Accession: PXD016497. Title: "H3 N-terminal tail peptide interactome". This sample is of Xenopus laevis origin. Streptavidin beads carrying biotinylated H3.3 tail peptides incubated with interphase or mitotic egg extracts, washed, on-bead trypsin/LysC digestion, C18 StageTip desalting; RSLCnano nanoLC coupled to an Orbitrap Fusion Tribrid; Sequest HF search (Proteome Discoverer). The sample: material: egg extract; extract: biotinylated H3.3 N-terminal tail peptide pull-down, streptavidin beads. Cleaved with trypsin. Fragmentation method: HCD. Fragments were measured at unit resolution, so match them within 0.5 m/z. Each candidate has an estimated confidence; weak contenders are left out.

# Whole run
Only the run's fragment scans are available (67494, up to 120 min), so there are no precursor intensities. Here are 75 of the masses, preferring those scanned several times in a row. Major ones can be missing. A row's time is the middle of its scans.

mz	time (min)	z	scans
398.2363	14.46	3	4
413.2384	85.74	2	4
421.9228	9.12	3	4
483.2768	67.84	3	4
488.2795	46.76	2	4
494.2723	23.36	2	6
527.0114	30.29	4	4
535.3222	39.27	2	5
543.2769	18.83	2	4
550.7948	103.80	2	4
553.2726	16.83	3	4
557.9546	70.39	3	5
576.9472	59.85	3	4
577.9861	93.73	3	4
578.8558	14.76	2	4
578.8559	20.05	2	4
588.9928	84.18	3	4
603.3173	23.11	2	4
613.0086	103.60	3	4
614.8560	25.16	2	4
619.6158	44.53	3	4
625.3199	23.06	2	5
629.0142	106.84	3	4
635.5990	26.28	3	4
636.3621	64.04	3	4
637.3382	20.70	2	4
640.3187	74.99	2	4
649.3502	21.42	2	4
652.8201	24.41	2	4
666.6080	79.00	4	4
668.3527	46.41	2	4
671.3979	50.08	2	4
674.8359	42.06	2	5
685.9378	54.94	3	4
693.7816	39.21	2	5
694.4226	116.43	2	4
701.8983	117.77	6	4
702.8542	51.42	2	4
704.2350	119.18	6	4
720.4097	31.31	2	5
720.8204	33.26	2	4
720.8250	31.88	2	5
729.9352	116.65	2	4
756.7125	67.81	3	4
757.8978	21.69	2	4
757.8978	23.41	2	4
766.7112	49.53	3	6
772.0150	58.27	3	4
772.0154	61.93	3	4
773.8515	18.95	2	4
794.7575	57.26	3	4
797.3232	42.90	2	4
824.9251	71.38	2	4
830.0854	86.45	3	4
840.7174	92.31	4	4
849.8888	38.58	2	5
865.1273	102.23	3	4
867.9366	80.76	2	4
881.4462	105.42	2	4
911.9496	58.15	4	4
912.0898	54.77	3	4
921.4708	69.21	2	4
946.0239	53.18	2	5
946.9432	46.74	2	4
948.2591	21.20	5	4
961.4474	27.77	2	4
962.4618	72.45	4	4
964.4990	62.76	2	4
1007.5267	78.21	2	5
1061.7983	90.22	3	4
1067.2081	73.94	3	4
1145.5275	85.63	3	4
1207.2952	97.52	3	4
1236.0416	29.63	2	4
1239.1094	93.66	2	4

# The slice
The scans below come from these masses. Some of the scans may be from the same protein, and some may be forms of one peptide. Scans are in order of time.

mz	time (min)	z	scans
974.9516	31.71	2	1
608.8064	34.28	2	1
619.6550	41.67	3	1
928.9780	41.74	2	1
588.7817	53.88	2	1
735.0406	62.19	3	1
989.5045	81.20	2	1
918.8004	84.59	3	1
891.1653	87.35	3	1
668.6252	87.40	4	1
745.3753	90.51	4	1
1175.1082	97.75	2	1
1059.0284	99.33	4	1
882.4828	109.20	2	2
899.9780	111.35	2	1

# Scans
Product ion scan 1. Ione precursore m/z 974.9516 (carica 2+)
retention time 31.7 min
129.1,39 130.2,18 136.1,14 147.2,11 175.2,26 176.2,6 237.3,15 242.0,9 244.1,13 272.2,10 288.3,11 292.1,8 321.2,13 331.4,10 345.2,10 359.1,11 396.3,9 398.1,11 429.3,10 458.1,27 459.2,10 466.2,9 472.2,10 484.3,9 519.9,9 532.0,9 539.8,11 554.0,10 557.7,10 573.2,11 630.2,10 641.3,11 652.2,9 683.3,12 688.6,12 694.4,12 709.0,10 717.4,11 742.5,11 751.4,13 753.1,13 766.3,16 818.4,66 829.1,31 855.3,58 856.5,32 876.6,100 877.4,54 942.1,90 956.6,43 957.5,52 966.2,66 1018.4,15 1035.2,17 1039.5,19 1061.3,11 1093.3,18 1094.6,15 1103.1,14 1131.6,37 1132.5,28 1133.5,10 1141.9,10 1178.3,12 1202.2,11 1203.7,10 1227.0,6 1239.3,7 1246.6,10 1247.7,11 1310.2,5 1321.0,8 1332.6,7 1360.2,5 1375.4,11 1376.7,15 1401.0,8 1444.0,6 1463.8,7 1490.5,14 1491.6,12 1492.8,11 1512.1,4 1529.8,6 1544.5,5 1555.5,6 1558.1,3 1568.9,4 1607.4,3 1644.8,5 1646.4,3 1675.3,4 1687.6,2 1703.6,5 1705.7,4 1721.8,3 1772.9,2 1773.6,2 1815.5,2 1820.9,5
Proposed peptide: KDDVDEDLYPEYYRK at M+1, 0.99
Protein: DNA (cytosine-5)-methyltransferase (XELAEV_18021625mg, A0A974D9W2)
Peak assignments: 129.1 y1-H2O | 136.1 Y immonium | 244.1 b2 | 359.1 b3 | 458.1 b4 | 459.2 b4 13C | 466.2 y3 | 573.2 b5 | 855.3 y6 | 966.2 prec-NH3++ | 1018.4 y7 | 1093.3 b9 | 1131.6 y8 | 1132.5 y8 13C | 1246.6 y9 | 1375.4 y10 | 1490.5 y11 | 1491.6 y11 13C | 1687.6 y13-NH3 | 1773.6 a14

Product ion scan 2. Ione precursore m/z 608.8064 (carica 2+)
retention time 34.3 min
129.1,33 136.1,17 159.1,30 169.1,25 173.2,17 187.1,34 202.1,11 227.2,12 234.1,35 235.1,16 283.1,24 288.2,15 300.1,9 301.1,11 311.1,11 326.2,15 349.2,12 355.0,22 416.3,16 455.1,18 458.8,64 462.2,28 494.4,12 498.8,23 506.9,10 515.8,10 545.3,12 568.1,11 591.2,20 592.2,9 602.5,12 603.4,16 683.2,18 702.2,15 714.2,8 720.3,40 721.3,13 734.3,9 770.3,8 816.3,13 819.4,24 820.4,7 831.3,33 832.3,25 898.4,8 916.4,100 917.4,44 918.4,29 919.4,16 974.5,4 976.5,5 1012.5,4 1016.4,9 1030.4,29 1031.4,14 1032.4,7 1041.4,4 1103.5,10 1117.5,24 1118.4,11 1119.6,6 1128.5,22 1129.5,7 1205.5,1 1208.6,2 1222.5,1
Proposed peptide: VSNPVEELDSK, 0.99
Protein: a variant or close relative of DNA (cytosine-5)-methyltransferase (XELAEV_18021625mg, A0A974D9W2)
Peak assignments: 129.1 y1-H2O | 159.1 a2 | 169.1 b2-H2O | 187.1 b2 | 234.1 y2 | 283.1 b3-H2O | 301.1 b3 | 349.2 y3 | 458.8 y8++ | 462.2 y4 | 515.8 y9++ | 591.2 y5 | 592.2 y5 13C | 720.3 y6 | 721.3 y6 13C | 819.4 y7 | 820.4 y7 13C | 898.4 y8-H2O | 916.4 y8 | 917.4 y8 13C | 1012.5 y9-H2O | 1030.4 y9 | 1031.4 y9 13C | 1117.5 y10 | 1118.4 y10 13C

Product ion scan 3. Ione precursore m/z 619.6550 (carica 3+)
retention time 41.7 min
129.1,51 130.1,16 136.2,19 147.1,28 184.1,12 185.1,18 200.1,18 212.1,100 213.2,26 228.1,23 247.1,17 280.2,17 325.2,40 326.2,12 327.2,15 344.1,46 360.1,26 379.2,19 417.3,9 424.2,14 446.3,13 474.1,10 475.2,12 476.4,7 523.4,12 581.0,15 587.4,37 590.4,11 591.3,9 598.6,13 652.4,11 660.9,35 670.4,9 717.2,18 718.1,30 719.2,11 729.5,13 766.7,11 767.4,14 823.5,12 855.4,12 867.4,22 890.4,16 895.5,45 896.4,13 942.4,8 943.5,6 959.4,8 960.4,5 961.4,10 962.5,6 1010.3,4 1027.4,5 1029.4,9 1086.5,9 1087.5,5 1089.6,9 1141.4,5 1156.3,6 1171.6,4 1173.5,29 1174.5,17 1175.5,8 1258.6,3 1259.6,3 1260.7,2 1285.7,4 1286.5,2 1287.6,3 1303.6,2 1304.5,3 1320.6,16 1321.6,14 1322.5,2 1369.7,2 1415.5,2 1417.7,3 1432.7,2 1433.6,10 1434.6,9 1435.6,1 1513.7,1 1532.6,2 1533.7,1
Proposed peptide: PNIVLFSGSSHQDLSQK, 0.99
Protein: Ribose-phosphate pyrophosphokinase 2 (prps2, Q7ZXC9)
Peak assignments: 129.1 y1-H2O | 147.1 y1 | 184.1 a2 | 212.1 b2 | 325.2 b3 | 344.1 y9+++ or y3-H2O | 424.2 b4 | 475.2 y4 | 587.4 y11++ | 590.4 y5 | 660.9 y12++ | 717.2 y13++ | 766.7 y14++ | 823.5 y15++ | 855.4 y7 | 942.4 y8 | 943.5 y8 13C | 1029.4 y9 | 1086.5 y10 | 1087.5 y10 13C | 1173.5 y11 | 1174.5 y11 13C | 1303.6 y12-NH3 | 1320.6 y12 | 1321.6 y12 13C | 1433.6 y13 | 1434.6 y13 13C

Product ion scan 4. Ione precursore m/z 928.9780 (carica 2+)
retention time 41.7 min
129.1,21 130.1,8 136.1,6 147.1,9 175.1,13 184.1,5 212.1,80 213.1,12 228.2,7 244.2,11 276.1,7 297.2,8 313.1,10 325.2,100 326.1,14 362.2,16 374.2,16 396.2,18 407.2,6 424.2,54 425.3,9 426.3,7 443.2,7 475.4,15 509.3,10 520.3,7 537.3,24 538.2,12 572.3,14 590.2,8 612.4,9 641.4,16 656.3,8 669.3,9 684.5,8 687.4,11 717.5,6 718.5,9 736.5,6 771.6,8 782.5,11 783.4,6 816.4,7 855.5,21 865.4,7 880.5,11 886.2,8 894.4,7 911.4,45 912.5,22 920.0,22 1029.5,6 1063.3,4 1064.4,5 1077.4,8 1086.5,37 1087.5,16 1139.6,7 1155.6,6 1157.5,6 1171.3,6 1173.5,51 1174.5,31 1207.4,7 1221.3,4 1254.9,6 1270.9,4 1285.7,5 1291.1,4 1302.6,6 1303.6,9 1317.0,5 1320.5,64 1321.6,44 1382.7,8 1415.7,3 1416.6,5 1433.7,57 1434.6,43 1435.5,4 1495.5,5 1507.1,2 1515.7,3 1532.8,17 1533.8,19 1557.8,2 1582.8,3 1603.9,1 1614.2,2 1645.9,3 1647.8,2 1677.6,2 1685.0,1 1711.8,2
Same neutral mass as scan 3, in a different charge state and at about the same time. Shared peaks include that scan's y5, y7, y9, y10, y11, y12, y13 and y13++.
Proposed peptide: PNIVLFSGSSHQDLSQK, 0.99
Protein: Ribose-phosphate pyrophosphokinase 2 (prps2, Q7ZXC9)
Peak assignments: 129.1 y1-H2O | 147.1 y1 | 184.1 a2 | 212.1 b2 | 297.2 a3 | 325.2 b3 | 362.2 y3 | 396.2 a4 | 407.2 b4-NH3 | 424.2 b4 | 425.3 b4 13C | 475.4 y4 | 509.3 a5 | 520.3 b5-NH3 | 537.3 b5 | 572.3 y5-H2O | 590.2 y5 | 656.3 a6 | 684.5 b6 | 717.5 y13++ | 718.5 y6 | 771.6 b7 | 855.5 y7 | 880.5 y16++ | 920.0 prec-H2O++ | 1029.5 y9 | 1086.5 y10 | 1087.5 y10 13C | 1139.6 b11 | 1155.6 y11-H2O | 1173.5 y11 | 1174.5 y11 13C | 1302.6 y12-H2O | 1303.6 y12-NH3 | 1320.5 y12 | 1321.6 y12 13C | 1382.7 b13 | 1415.7 y13-H2O | 1416.6 y13-NH3 | 1433.7 y13 | 1434.6 y13 13C | 1515.7 y14-NH3 | 1532.8 y14 | 1533.8 y14 13C | 1582.8 b15 | 1645.9 y15

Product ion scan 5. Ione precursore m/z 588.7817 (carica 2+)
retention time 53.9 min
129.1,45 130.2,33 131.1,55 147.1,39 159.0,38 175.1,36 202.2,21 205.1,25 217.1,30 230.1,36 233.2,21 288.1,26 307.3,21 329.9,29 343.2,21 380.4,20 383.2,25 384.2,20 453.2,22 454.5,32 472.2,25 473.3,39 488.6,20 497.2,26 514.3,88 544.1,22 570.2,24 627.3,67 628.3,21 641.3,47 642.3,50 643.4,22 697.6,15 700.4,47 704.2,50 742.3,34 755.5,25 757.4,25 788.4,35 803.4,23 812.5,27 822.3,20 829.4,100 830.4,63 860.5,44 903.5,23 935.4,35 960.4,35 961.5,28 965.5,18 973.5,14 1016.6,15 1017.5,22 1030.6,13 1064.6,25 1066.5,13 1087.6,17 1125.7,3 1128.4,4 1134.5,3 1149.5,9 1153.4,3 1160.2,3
Proposed peptide: DTMSDLPEIR, 0.98
Protein: DNA (cytosine-5)-methyltransferase (XELAEV_18021625mg, A0A974D9W2)
Peak assignments: 175.1 y1 | 217.1 b2 | 288.1 y2 | 497.2 y4-NH3 | 514.3 y4 | 627.3 y5 | 628.3 y5 13C | 742.3 y6 | 829.4 y7 | 830.4 y7 13C | 960.4 y8

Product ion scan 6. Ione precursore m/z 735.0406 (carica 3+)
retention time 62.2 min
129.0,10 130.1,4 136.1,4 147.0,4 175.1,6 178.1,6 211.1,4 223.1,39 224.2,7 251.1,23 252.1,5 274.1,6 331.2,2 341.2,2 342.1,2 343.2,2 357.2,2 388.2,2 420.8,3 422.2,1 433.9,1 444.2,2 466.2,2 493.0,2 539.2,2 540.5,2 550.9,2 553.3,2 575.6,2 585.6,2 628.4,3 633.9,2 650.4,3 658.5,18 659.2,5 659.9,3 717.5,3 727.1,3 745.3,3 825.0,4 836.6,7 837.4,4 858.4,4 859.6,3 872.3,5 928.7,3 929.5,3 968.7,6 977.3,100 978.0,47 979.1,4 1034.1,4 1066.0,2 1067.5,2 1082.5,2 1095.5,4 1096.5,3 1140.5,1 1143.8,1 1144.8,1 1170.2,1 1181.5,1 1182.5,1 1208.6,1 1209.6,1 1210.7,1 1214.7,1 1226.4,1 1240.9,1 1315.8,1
Proposed peptide: HIPLAPGSDWRDLPNMEVR, 0.99
Protein: DNA (cytosine-5)-methyltransferase (XELAEV_18021625mg, A0A974D9W2)
Peak assignments: 175.1 y1 | 223.1 a2 | 251.1 b2 | 274.1 y2 | 658.5 y10++ | 745.3 y6 | 836.6 y14++ | 858.4 y7 | 928.7 y16++ | 977.3 y17++

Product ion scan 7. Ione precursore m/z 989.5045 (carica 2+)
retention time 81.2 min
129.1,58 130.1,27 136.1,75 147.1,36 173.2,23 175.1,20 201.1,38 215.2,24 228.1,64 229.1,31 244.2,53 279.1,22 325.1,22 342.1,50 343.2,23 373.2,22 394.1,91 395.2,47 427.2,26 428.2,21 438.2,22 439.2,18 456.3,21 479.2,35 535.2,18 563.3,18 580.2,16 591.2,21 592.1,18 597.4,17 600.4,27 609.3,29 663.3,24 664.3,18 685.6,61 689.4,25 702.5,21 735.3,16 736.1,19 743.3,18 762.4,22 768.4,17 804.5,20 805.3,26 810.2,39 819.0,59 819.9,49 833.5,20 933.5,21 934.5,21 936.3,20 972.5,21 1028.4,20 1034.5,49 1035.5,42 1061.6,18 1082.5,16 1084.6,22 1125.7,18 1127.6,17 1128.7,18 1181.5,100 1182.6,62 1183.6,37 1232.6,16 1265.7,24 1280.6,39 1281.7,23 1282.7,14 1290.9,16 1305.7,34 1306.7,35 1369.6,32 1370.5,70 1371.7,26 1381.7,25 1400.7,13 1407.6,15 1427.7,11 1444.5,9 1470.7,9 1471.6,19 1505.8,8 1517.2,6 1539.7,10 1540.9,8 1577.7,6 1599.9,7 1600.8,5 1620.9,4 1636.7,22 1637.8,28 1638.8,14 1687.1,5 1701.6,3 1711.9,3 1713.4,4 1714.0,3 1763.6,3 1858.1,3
Proposed peptide: LNNPGTTVFTEDCNVLLK, 0.99
Protein: DNA (cytosine-5)-methyltransferase (XELAEV_18021625mg, A0A974D9W2)
Peak assignments: 129.1 y1-H2O | 147.1 y1 | 228.1 b2 | 325.1 b3-NH3 | 342.1 b3 | 373.2 y3 | 439.2 b4 | 479.2 b5-NH3 | 580.2 b6-NH3 | 591.2 y10++ | 597.4 b6 | 689.4 y6 | 804.5 y7 | 819.0 y15++ | 933.5 y8 | 1028.4 b10-NH3 | 1034.5 y9 | 1181.5 y10 | 1182.6 y10 13C | 1280.6 y11 | 1281.7 y11 13C | 1381.7 y12 | 1539.7 y14 | 1540.9 y14 13C | 1577.7 a15 | 1636.7 y15 | 1701.6 b16-NH3

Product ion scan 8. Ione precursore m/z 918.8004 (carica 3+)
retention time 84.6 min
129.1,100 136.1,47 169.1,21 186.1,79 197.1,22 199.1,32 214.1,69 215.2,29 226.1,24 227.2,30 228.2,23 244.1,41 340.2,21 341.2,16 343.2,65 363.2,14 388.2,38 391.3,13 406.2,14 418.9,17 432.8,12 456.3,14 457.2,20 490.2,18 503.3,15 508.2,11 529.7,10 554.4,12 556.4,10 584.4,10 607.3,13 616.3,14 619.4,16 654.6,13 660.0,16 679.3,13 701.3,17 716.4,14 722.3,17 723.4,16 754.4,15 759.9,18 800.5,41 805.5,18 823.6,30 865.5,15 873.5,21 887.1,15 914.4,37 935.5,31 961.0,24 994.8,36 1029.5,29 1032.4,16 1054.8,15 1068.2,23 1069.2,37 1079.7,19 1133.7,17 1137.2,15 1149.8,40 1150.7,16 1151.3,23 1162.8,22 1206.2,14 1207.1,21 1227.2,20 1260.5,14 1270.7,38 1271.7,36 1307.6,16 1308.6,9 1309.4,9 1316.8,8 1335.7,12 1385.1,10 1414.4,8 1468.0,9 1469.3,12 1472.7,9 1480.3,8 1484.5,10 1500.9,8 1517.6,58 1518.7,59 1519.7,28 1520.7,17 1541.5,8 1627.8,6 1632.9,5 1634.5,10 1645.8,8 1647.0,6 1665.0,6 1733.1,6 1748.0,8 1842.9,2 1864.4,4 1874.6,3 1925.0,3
Proposed peptide: NVELYFSGVVKPIYDDNPSLDGGVR at M+1, 0.99
Protein: DNA (cytosine-5)-methyltransferase (XELAEV_18021625mg, A0A974D9W2)
Peak assignments: 136.1 Y immonium | 186.1 a2 | 197.1 b2-NH3 | 214.1 b2 | 343.2 b3 | 388.2 y4 | 456.3 b4 | 503.3 y5 | 616.3 y6 | 619.4 b5 | 654.6 y12++ | 800.5 y8 | 805.5 b14++ | 823.6 y15++ | 914.4 y9 | 994.8 y19++ | 1029.5 y10 | 1068.2 y20++ | 1149.8 y21++ | 1206.2 y22++ | 1270.7 y23++ | 1307.6 y12 | 1308.6 y12 13C | 1517.6 y14 | 1518.7 y14 13C | 1627.8 y15-H2O | 1645.8 y15 | 1647.0 y15 13C

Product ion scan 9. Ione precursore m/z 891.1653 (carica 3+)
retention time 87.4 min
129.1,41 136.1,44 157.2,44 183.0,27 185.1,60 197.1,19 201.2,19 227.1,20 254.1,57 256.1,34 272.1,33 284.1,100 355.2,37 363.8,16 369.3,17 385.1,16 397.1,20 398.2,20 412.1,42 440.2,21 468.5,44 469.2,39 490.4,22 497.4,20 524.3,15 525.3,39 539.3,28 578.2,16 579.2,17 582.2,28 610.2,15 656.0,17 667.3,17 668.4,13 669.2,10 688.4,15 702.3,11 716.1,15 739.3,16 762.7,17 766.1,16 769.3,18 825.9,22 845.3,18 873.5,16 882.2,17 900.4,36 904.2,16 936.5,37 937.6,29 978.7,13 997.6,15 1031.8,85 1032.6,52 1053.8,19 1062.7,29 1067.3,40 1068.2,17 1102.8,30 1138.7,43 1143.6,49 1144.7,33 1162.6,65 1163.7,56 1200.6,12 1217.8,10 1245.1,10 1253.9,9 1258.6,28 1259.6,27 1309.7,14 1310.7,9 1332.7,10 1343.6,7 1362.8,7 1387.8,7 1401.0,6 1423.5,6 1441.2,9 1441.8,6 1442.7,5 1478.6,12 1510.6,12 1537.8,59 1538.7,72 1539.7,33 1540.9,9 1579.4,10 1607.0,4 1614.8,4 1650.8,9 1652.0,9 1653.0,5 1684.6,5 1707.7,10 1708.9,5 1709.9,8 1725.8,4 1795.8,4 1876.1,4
Proposed peptide: AIVLAAAPGEKLPMFPEPLHVFAPR, 0.99
Protein: DNA (cytosine-5)-methyltransferase (XELAEV_18021625mg, A0A974D9W2)
Peak assignments: 157.2 a2 | 185.1 b2 | 254.1 y2-H2O | 256.1 a3 | 272.1 y2 | 284.1 b3 | 363.8 y6++ | 369.3 a4 | 490.4 y4 | 539.3 b6 | 769.3 y13++ | 825.9 y14++ | 936.5 y8 | 1031.8 y18++ | 1067.3 y19++ | 1102.8 y20++ | 1162.6 y10 | 1163.7 y10 13C | 1200.6 b23++ | 1309.7 y11 | 1310.7 y11 13C | 1362.8 b14 | 1537.8 y13 | 1607.0 b16 | 1650.8 y14 | 1652.0 y14 13C

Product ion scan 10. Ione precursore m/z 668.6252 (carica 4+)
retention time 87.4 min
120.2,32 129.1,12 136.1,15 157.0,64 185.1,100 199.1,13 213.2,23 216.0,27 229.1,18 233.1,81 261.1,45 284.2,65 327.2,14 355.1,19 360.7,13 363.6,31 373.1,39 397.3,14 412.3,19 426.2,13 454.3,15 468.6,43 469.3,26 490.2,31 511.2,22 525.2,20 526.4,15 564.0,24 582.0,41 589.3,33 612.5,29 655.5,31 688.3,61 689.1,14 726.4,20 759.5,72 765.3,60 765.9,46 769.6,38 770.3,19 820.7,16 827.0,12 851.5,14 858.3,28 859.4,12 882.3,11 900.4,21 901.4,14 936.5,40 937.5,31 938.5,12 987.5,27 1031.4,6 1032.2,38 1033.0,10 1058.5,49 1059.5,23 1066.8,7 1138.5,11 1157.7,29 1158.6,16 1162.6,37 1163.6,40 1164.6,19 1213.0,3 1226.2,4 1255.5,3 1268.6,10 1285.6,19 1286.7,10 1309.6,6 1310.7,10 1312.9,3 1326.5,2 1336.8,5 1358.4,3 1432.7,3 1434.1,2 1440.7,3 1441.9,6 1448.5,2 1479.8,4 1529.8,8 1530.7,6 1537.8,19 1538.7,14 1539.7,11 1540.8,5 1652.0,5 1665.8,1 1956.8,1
The same neutral mass as scan 9, in a different charge state and at about the same time. Recurring here: that scan's y4, y6++, y8, y10, y11, y13, y13++ and y18++.
Proposed peptide: AIVLAAAPGEKLPMFPEPLHVFAPR, 0.99
Protein: DNA (cytosine-5)-methyltransferase (XELAEV_18021625mg, A0A974D9W2)
Peak assignments: 120.2 F immonium | 157.0 y1-H2O or a2 | 185.1 b2 | 199.1 b4++ | 284.2 b3 | 363.6 y6++ | 397.3 b4 | 469.3 y8++ | 490.2 y4 | 511.2 b11++ | 582.0 y10++ | 589.3 y5 | 655.5 y11++ | 688.3 y18+++ | 726.4 y6 | 769.6 y13++ | 936.5 y8 | 1031.4 y18++ | 1138.5 y21++ | 1162.6 y10 | 1309.6 y11 | 1440.7 y12 | 1537.8 y13 | 1538.7 y13 13C

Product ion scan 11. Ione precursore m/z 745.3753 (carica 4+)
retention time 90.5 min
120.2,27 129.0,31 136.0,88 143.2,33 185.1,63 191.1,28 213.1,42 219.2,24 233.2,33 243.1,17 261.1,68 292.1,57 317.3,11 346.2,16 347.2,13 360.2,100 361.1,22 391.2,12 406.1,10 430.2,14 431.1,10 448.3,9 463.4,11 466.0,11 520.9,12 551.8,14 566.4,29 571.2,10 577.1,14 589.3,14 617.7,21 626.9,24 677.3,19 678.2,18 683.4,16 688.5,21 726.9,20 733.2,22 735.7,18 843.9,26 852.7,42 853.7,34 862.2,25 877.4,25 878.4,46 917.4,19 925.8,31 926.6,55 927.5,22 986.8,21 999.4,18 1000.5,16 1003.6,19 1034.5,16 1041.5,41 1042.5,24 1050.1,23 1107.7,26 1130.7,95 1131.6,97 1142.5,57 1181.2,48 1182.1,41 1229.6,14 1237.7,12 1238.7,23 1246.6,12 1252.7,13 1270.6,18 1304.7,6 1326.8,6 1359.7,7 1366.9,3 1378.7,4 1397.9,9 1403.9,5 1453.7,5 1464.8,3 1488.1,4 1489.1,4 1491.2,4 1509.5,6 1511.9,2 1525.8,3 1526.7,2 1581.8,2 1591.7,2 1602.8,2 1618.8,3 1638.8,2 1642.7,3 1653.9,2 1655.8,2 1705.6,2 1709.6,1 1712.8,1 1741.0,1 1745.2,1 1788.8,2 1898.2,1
Proposed peptide: LVYQIFDTFFSEQIEKDADKENGIK at M+1, 0.98
Protein: DNA (cytosine-5)-methyltransferase (XELAEV_18021625mg, A0A974D9W2)
Peak assignments: 120.2 F immonium | 129.0 y1-H2O | 136.0 Y immonium | 185.1 a2 | 213.1 b2 | 243.1 y2-NH3 | 317.3 y3 | 589.3 a5 | 688.5 y6 | 852.7 y15++ | 925.8 y16++ | 999.4 y17++ | 1050.1 y18++ | 1107.7 y19++ | 1181.2 y20++ | 1229.6 y11-NH3 | 1237.7 y21++ | 1246.6 y11 | 1618.8 b13

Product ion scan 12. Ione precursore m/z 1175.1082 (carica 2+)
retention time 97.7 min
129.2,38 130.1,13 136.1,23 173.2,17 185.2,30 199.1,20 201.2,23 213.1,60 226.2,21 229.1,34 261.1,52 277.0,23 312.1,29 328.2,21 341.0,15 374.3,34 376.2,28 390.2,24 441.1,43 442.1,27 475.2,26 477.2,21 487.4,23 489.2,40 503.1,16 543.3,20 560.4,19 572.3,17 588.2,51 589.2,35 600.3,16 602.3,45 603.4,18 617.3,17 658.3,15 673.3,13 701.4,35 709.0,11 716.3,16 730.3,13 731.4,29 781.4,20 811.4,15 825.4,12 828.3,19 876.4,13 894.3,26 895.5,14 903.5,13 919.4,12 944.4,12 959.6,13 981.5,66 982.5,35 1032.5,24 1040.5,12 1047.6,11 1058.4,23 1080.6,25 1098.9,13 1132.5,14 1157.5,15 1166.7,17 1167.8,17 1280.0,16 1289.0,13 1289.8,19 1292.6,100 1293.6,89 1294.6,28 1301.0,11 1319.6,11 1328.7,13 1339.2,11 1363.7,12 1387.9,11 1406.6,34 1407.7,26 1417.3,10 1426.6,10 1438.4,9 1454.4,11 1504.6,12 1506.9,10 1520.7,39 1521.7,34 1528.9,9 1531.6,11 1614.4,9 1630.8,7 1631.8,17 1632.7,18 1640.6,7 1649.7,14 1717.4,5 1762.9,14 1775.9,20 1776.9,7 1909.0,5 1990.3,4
Proposed peptide: IVVEFLQNNPDVSYEDLLNK, 0.99
Protein: DNA (cytosine-5)-methyltransferase (XELAEV_18021625mg, A0A974D9W2)
Peak assignments: 129.2 y1-H2O | 136.1 Y immonium | 185.2 a2 | 213.1 b2 | 261.1 y2 | 312.1 b3 | 374.3 y3 | 441.1 b4 | 487.4 y4 | 560.4 a5 | 588.2 b5 | 602.3 y5 | 603.4 y5 13C | 673.3 a6 | 701.4 b6 | 731.4 y6 | 811.4 b7-H2O | 876.4 y7-H2O | 894.3 y7 | 981.5 y8 | 982.5 y8 13C | 1040.5 b9-NH3 | 1080.6 y9 | 1292.6 y11 | 1293.6 y11 13C | 1406.6 y12 | 1407.7 y12 13C | 1520.7 y13 | 1521.7 y13 13C | 1630.8 y14-H2O | 1909.0 y16

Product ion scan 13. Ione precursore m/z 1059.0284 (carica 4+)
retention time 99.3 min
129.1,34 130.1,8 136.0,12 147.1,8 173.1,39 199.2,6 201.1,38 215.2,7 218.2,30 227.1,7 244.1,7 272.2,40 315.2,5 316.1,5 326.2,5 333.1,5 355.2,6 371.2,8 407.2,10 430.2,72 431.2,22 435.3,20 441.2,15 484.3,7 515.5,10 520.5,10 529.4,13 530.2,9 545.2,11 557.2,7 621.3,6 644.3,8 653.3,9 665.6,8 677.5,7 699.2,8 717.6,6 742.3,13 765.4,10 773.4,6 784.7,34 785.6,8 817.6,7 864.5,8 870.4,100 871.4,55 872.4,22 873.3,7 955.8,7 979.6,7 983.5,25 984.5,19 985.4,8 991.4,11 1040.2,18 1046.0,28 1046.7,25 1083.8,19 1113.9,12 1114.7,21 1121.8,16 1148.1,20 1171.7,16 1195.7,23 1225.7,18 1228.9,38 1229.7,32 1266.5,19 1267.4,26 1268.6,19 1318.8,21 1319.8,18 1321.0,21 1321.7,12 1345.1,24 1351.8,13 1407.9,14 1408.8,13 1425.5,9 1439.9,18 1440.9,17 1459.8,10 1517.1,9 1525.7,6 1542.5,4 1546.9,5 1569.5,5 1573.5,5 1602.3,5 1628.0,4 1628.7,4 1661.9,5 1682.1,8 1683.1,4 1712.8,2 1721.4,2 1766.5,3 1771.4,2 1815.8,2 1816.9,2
Proposed peptide: unidentified

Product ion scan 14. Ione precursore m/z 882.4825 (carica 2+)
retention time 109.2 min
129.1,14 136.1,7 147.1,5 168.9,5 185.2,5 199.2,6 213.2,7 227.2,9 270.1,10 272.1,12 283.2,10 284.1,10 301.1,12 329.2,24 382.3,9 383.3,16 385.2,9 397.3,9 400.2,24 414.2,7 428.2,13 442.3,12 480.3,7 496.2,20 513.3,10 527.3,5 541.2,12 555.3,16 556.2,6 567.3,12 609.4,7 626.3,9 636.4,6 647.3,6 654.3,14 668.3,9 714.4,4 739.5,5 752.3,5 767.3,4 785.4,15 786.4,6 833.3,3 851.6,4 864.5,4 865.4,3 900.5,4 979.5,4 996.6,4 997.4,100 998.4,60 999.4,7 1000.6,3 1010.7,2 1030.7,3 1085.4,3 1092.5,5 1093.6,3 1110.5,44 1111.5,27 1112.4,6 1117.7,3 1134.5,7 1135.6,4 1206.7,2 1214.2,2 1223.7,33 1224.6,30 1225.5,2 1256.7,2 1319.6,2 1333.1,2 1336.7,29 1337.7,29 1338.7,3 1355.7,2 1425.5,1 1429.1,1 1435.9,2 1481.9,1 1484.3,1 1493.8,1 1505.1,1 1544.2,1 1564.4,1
Proposed peptide: VGDGVLLLPDAFSFSVK, 0.99
Protein: DNA (cytosine-5)-methyltransferase (XELAEV_18021625mg, A0A974D9W2)
Peak assignments: 129.1 a2 or y1-H2O | 147.1 y1 | 272.1 b3 | 301.1 a4 | 329.2 b4 | 400.2 a5 | 428.2 b5 | 480.3 y4 | 513.3 a6 | 541.2 b6 | 567.3 y5 | 626.3 a7 | 636.4 b7-H2O | 654.3 b7 | 714.4 y6 | 739.5 a8 | 785.4 y7 | 786.4 y7 13C | 864.5 b9 | 900.5 y8 | 997.4 y9 | 998.4 y9 13C | 1092.5 y10-H2O | 1110.5 y10 | 1111.5 y10 13C | 1223.7 y11 | 1224.6 y11 13C | 1256.7 a13 | 1336.7 y12 | 1337.7 y12 13C

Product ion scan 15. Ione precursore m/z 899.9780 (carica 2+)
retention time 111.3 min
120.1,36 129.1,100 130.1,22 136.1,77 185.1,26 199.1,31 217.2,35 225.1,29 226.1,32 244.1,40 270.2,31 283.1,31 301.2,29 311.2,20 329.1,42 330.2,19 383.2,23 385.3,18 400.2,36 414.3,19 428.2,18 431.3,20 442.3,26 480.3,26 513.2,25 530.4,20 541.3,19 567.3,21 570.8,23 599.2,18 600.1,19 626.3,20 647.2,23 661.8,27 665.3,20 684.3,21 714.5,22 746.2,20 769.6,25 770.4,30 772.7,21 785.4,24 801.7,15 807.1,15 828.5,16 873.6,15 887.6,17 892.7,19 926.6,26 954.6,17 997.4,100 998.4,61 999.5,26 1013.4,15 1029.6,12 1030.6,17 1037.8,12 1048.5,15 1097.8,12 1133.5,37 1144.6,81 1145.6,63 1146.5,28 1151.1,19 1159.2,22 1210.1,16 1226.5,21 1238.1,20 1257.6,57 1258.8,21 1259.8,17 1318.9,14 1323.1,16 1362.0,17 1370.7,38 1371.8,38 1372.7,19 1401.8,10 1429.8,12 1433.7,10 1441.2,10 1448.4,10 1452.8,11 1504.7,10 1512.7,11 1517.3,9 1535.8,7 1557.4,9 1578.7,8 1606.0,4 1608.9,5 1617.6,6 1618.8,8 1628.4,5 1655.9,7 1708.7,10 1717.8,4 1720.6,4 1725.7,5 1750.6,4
Proposed peptide: VGDGVLLFPDAFSFSVK at M+1, 0.99
Protein: a variant or close relative of DNA (cytosine-5)-methyltransferase (XELAEV_18021625mg, A0A974D9W2)
Peak assignments: 120.1 F immonium | 129.1 a2 | 244.1 a3 | 301.2 a4 | 329.1 b4 | 400.2 a5 | 428.2 b5 | 480.3 y4 | 513.2 a6 | 541.3 b6 | 567.3 y5 | 626.3 a7 | 714.5 y6 | 785.4 y7 | 997.4 y9 | 998.4 y9 13C | 1013.4 b10 | 1144.6 y10 | 1145.6 y10 13C | 1257.6 y11 | 1258.8 y11 13C | 1370.7 y12 | 1371.8 y12 13C | 1535.8 b15-NH3

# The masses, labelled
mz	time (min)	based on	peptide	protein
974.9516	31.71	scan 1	KDDVDEDLYPEYYRK at M+1	DNA (cytosine-5)-methyltransferase (A0A974D9W2)
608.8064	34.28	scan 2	VSNPVEELDSK	a variant or close relative of DNA (cytosine-5)-methyltransferase (A0A974D9W2)
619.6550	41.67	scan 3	PNIVLFSGSSHQDLSQK	prps2
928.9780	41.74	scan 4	PNIVLFSGSSHQDLSQK	prps2
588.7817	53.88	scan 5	DTMSDLPEIR	DNA (cytosine-5)-methyltransferase (A0A974D9W2)
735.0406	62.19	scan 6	HIPLAPGSDWRDLPNMEVR	DNA (cytosine-5)-methyltransferase (A0A974D9W2)
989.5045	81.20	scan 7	LNNPGTTVFTEDCNVLLK	DNA (cytosine-5)-methyltransferase (A0A974D9W2)
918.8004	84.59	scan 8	NVELYFSGVVKPIYDDNPSLDGGVR at M+1	DNA (cytosine-5)-methyltransferase (A0A974D9W2)
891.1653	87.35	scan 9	AIVLAAAPGEKLPMFPEPLHVFAPR	DNA (cytosine-5)-methyltransferase (A0A974D9W2)
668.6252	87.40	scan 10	AIVLAAAPGEKLPMFPEPLHVFAPR	DNA (cytosine-5)-methyltransferase (A0A974D9W2)
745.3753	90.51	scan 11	LVYQIFDTFFSEQIEKDADKENGIK at M+1	DNA (cytosine-5)-methyltransferase (A0A974D9W2)
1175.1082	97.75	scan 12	IVVEFLQNNPDVSYEDLLNK	DNA (cytosine-5)-methyltransferase (A0A974D9W2)
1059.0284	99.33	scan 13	unassigned	-
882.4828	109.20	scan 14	VGDGVLLLPDAFSFSVK	DNA (cytosine-5)-methyltransferase (A0A974D9W2)
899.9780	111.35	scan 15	VGDGVLLFPDAFSFSVK at M+1	a variant or close relative of DNA (cytosine-5)-methyltransferase (A0A974D9W2)

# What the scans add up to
- Scans 1, 2, 5, 6, 7, 8, 9, 10, 11, 12, 14 and 15: 11 peptides of DNA (cytosine-5)-methyltransferase (XELAEV_18021625mg, A0A974D9W2) or of its close relatives.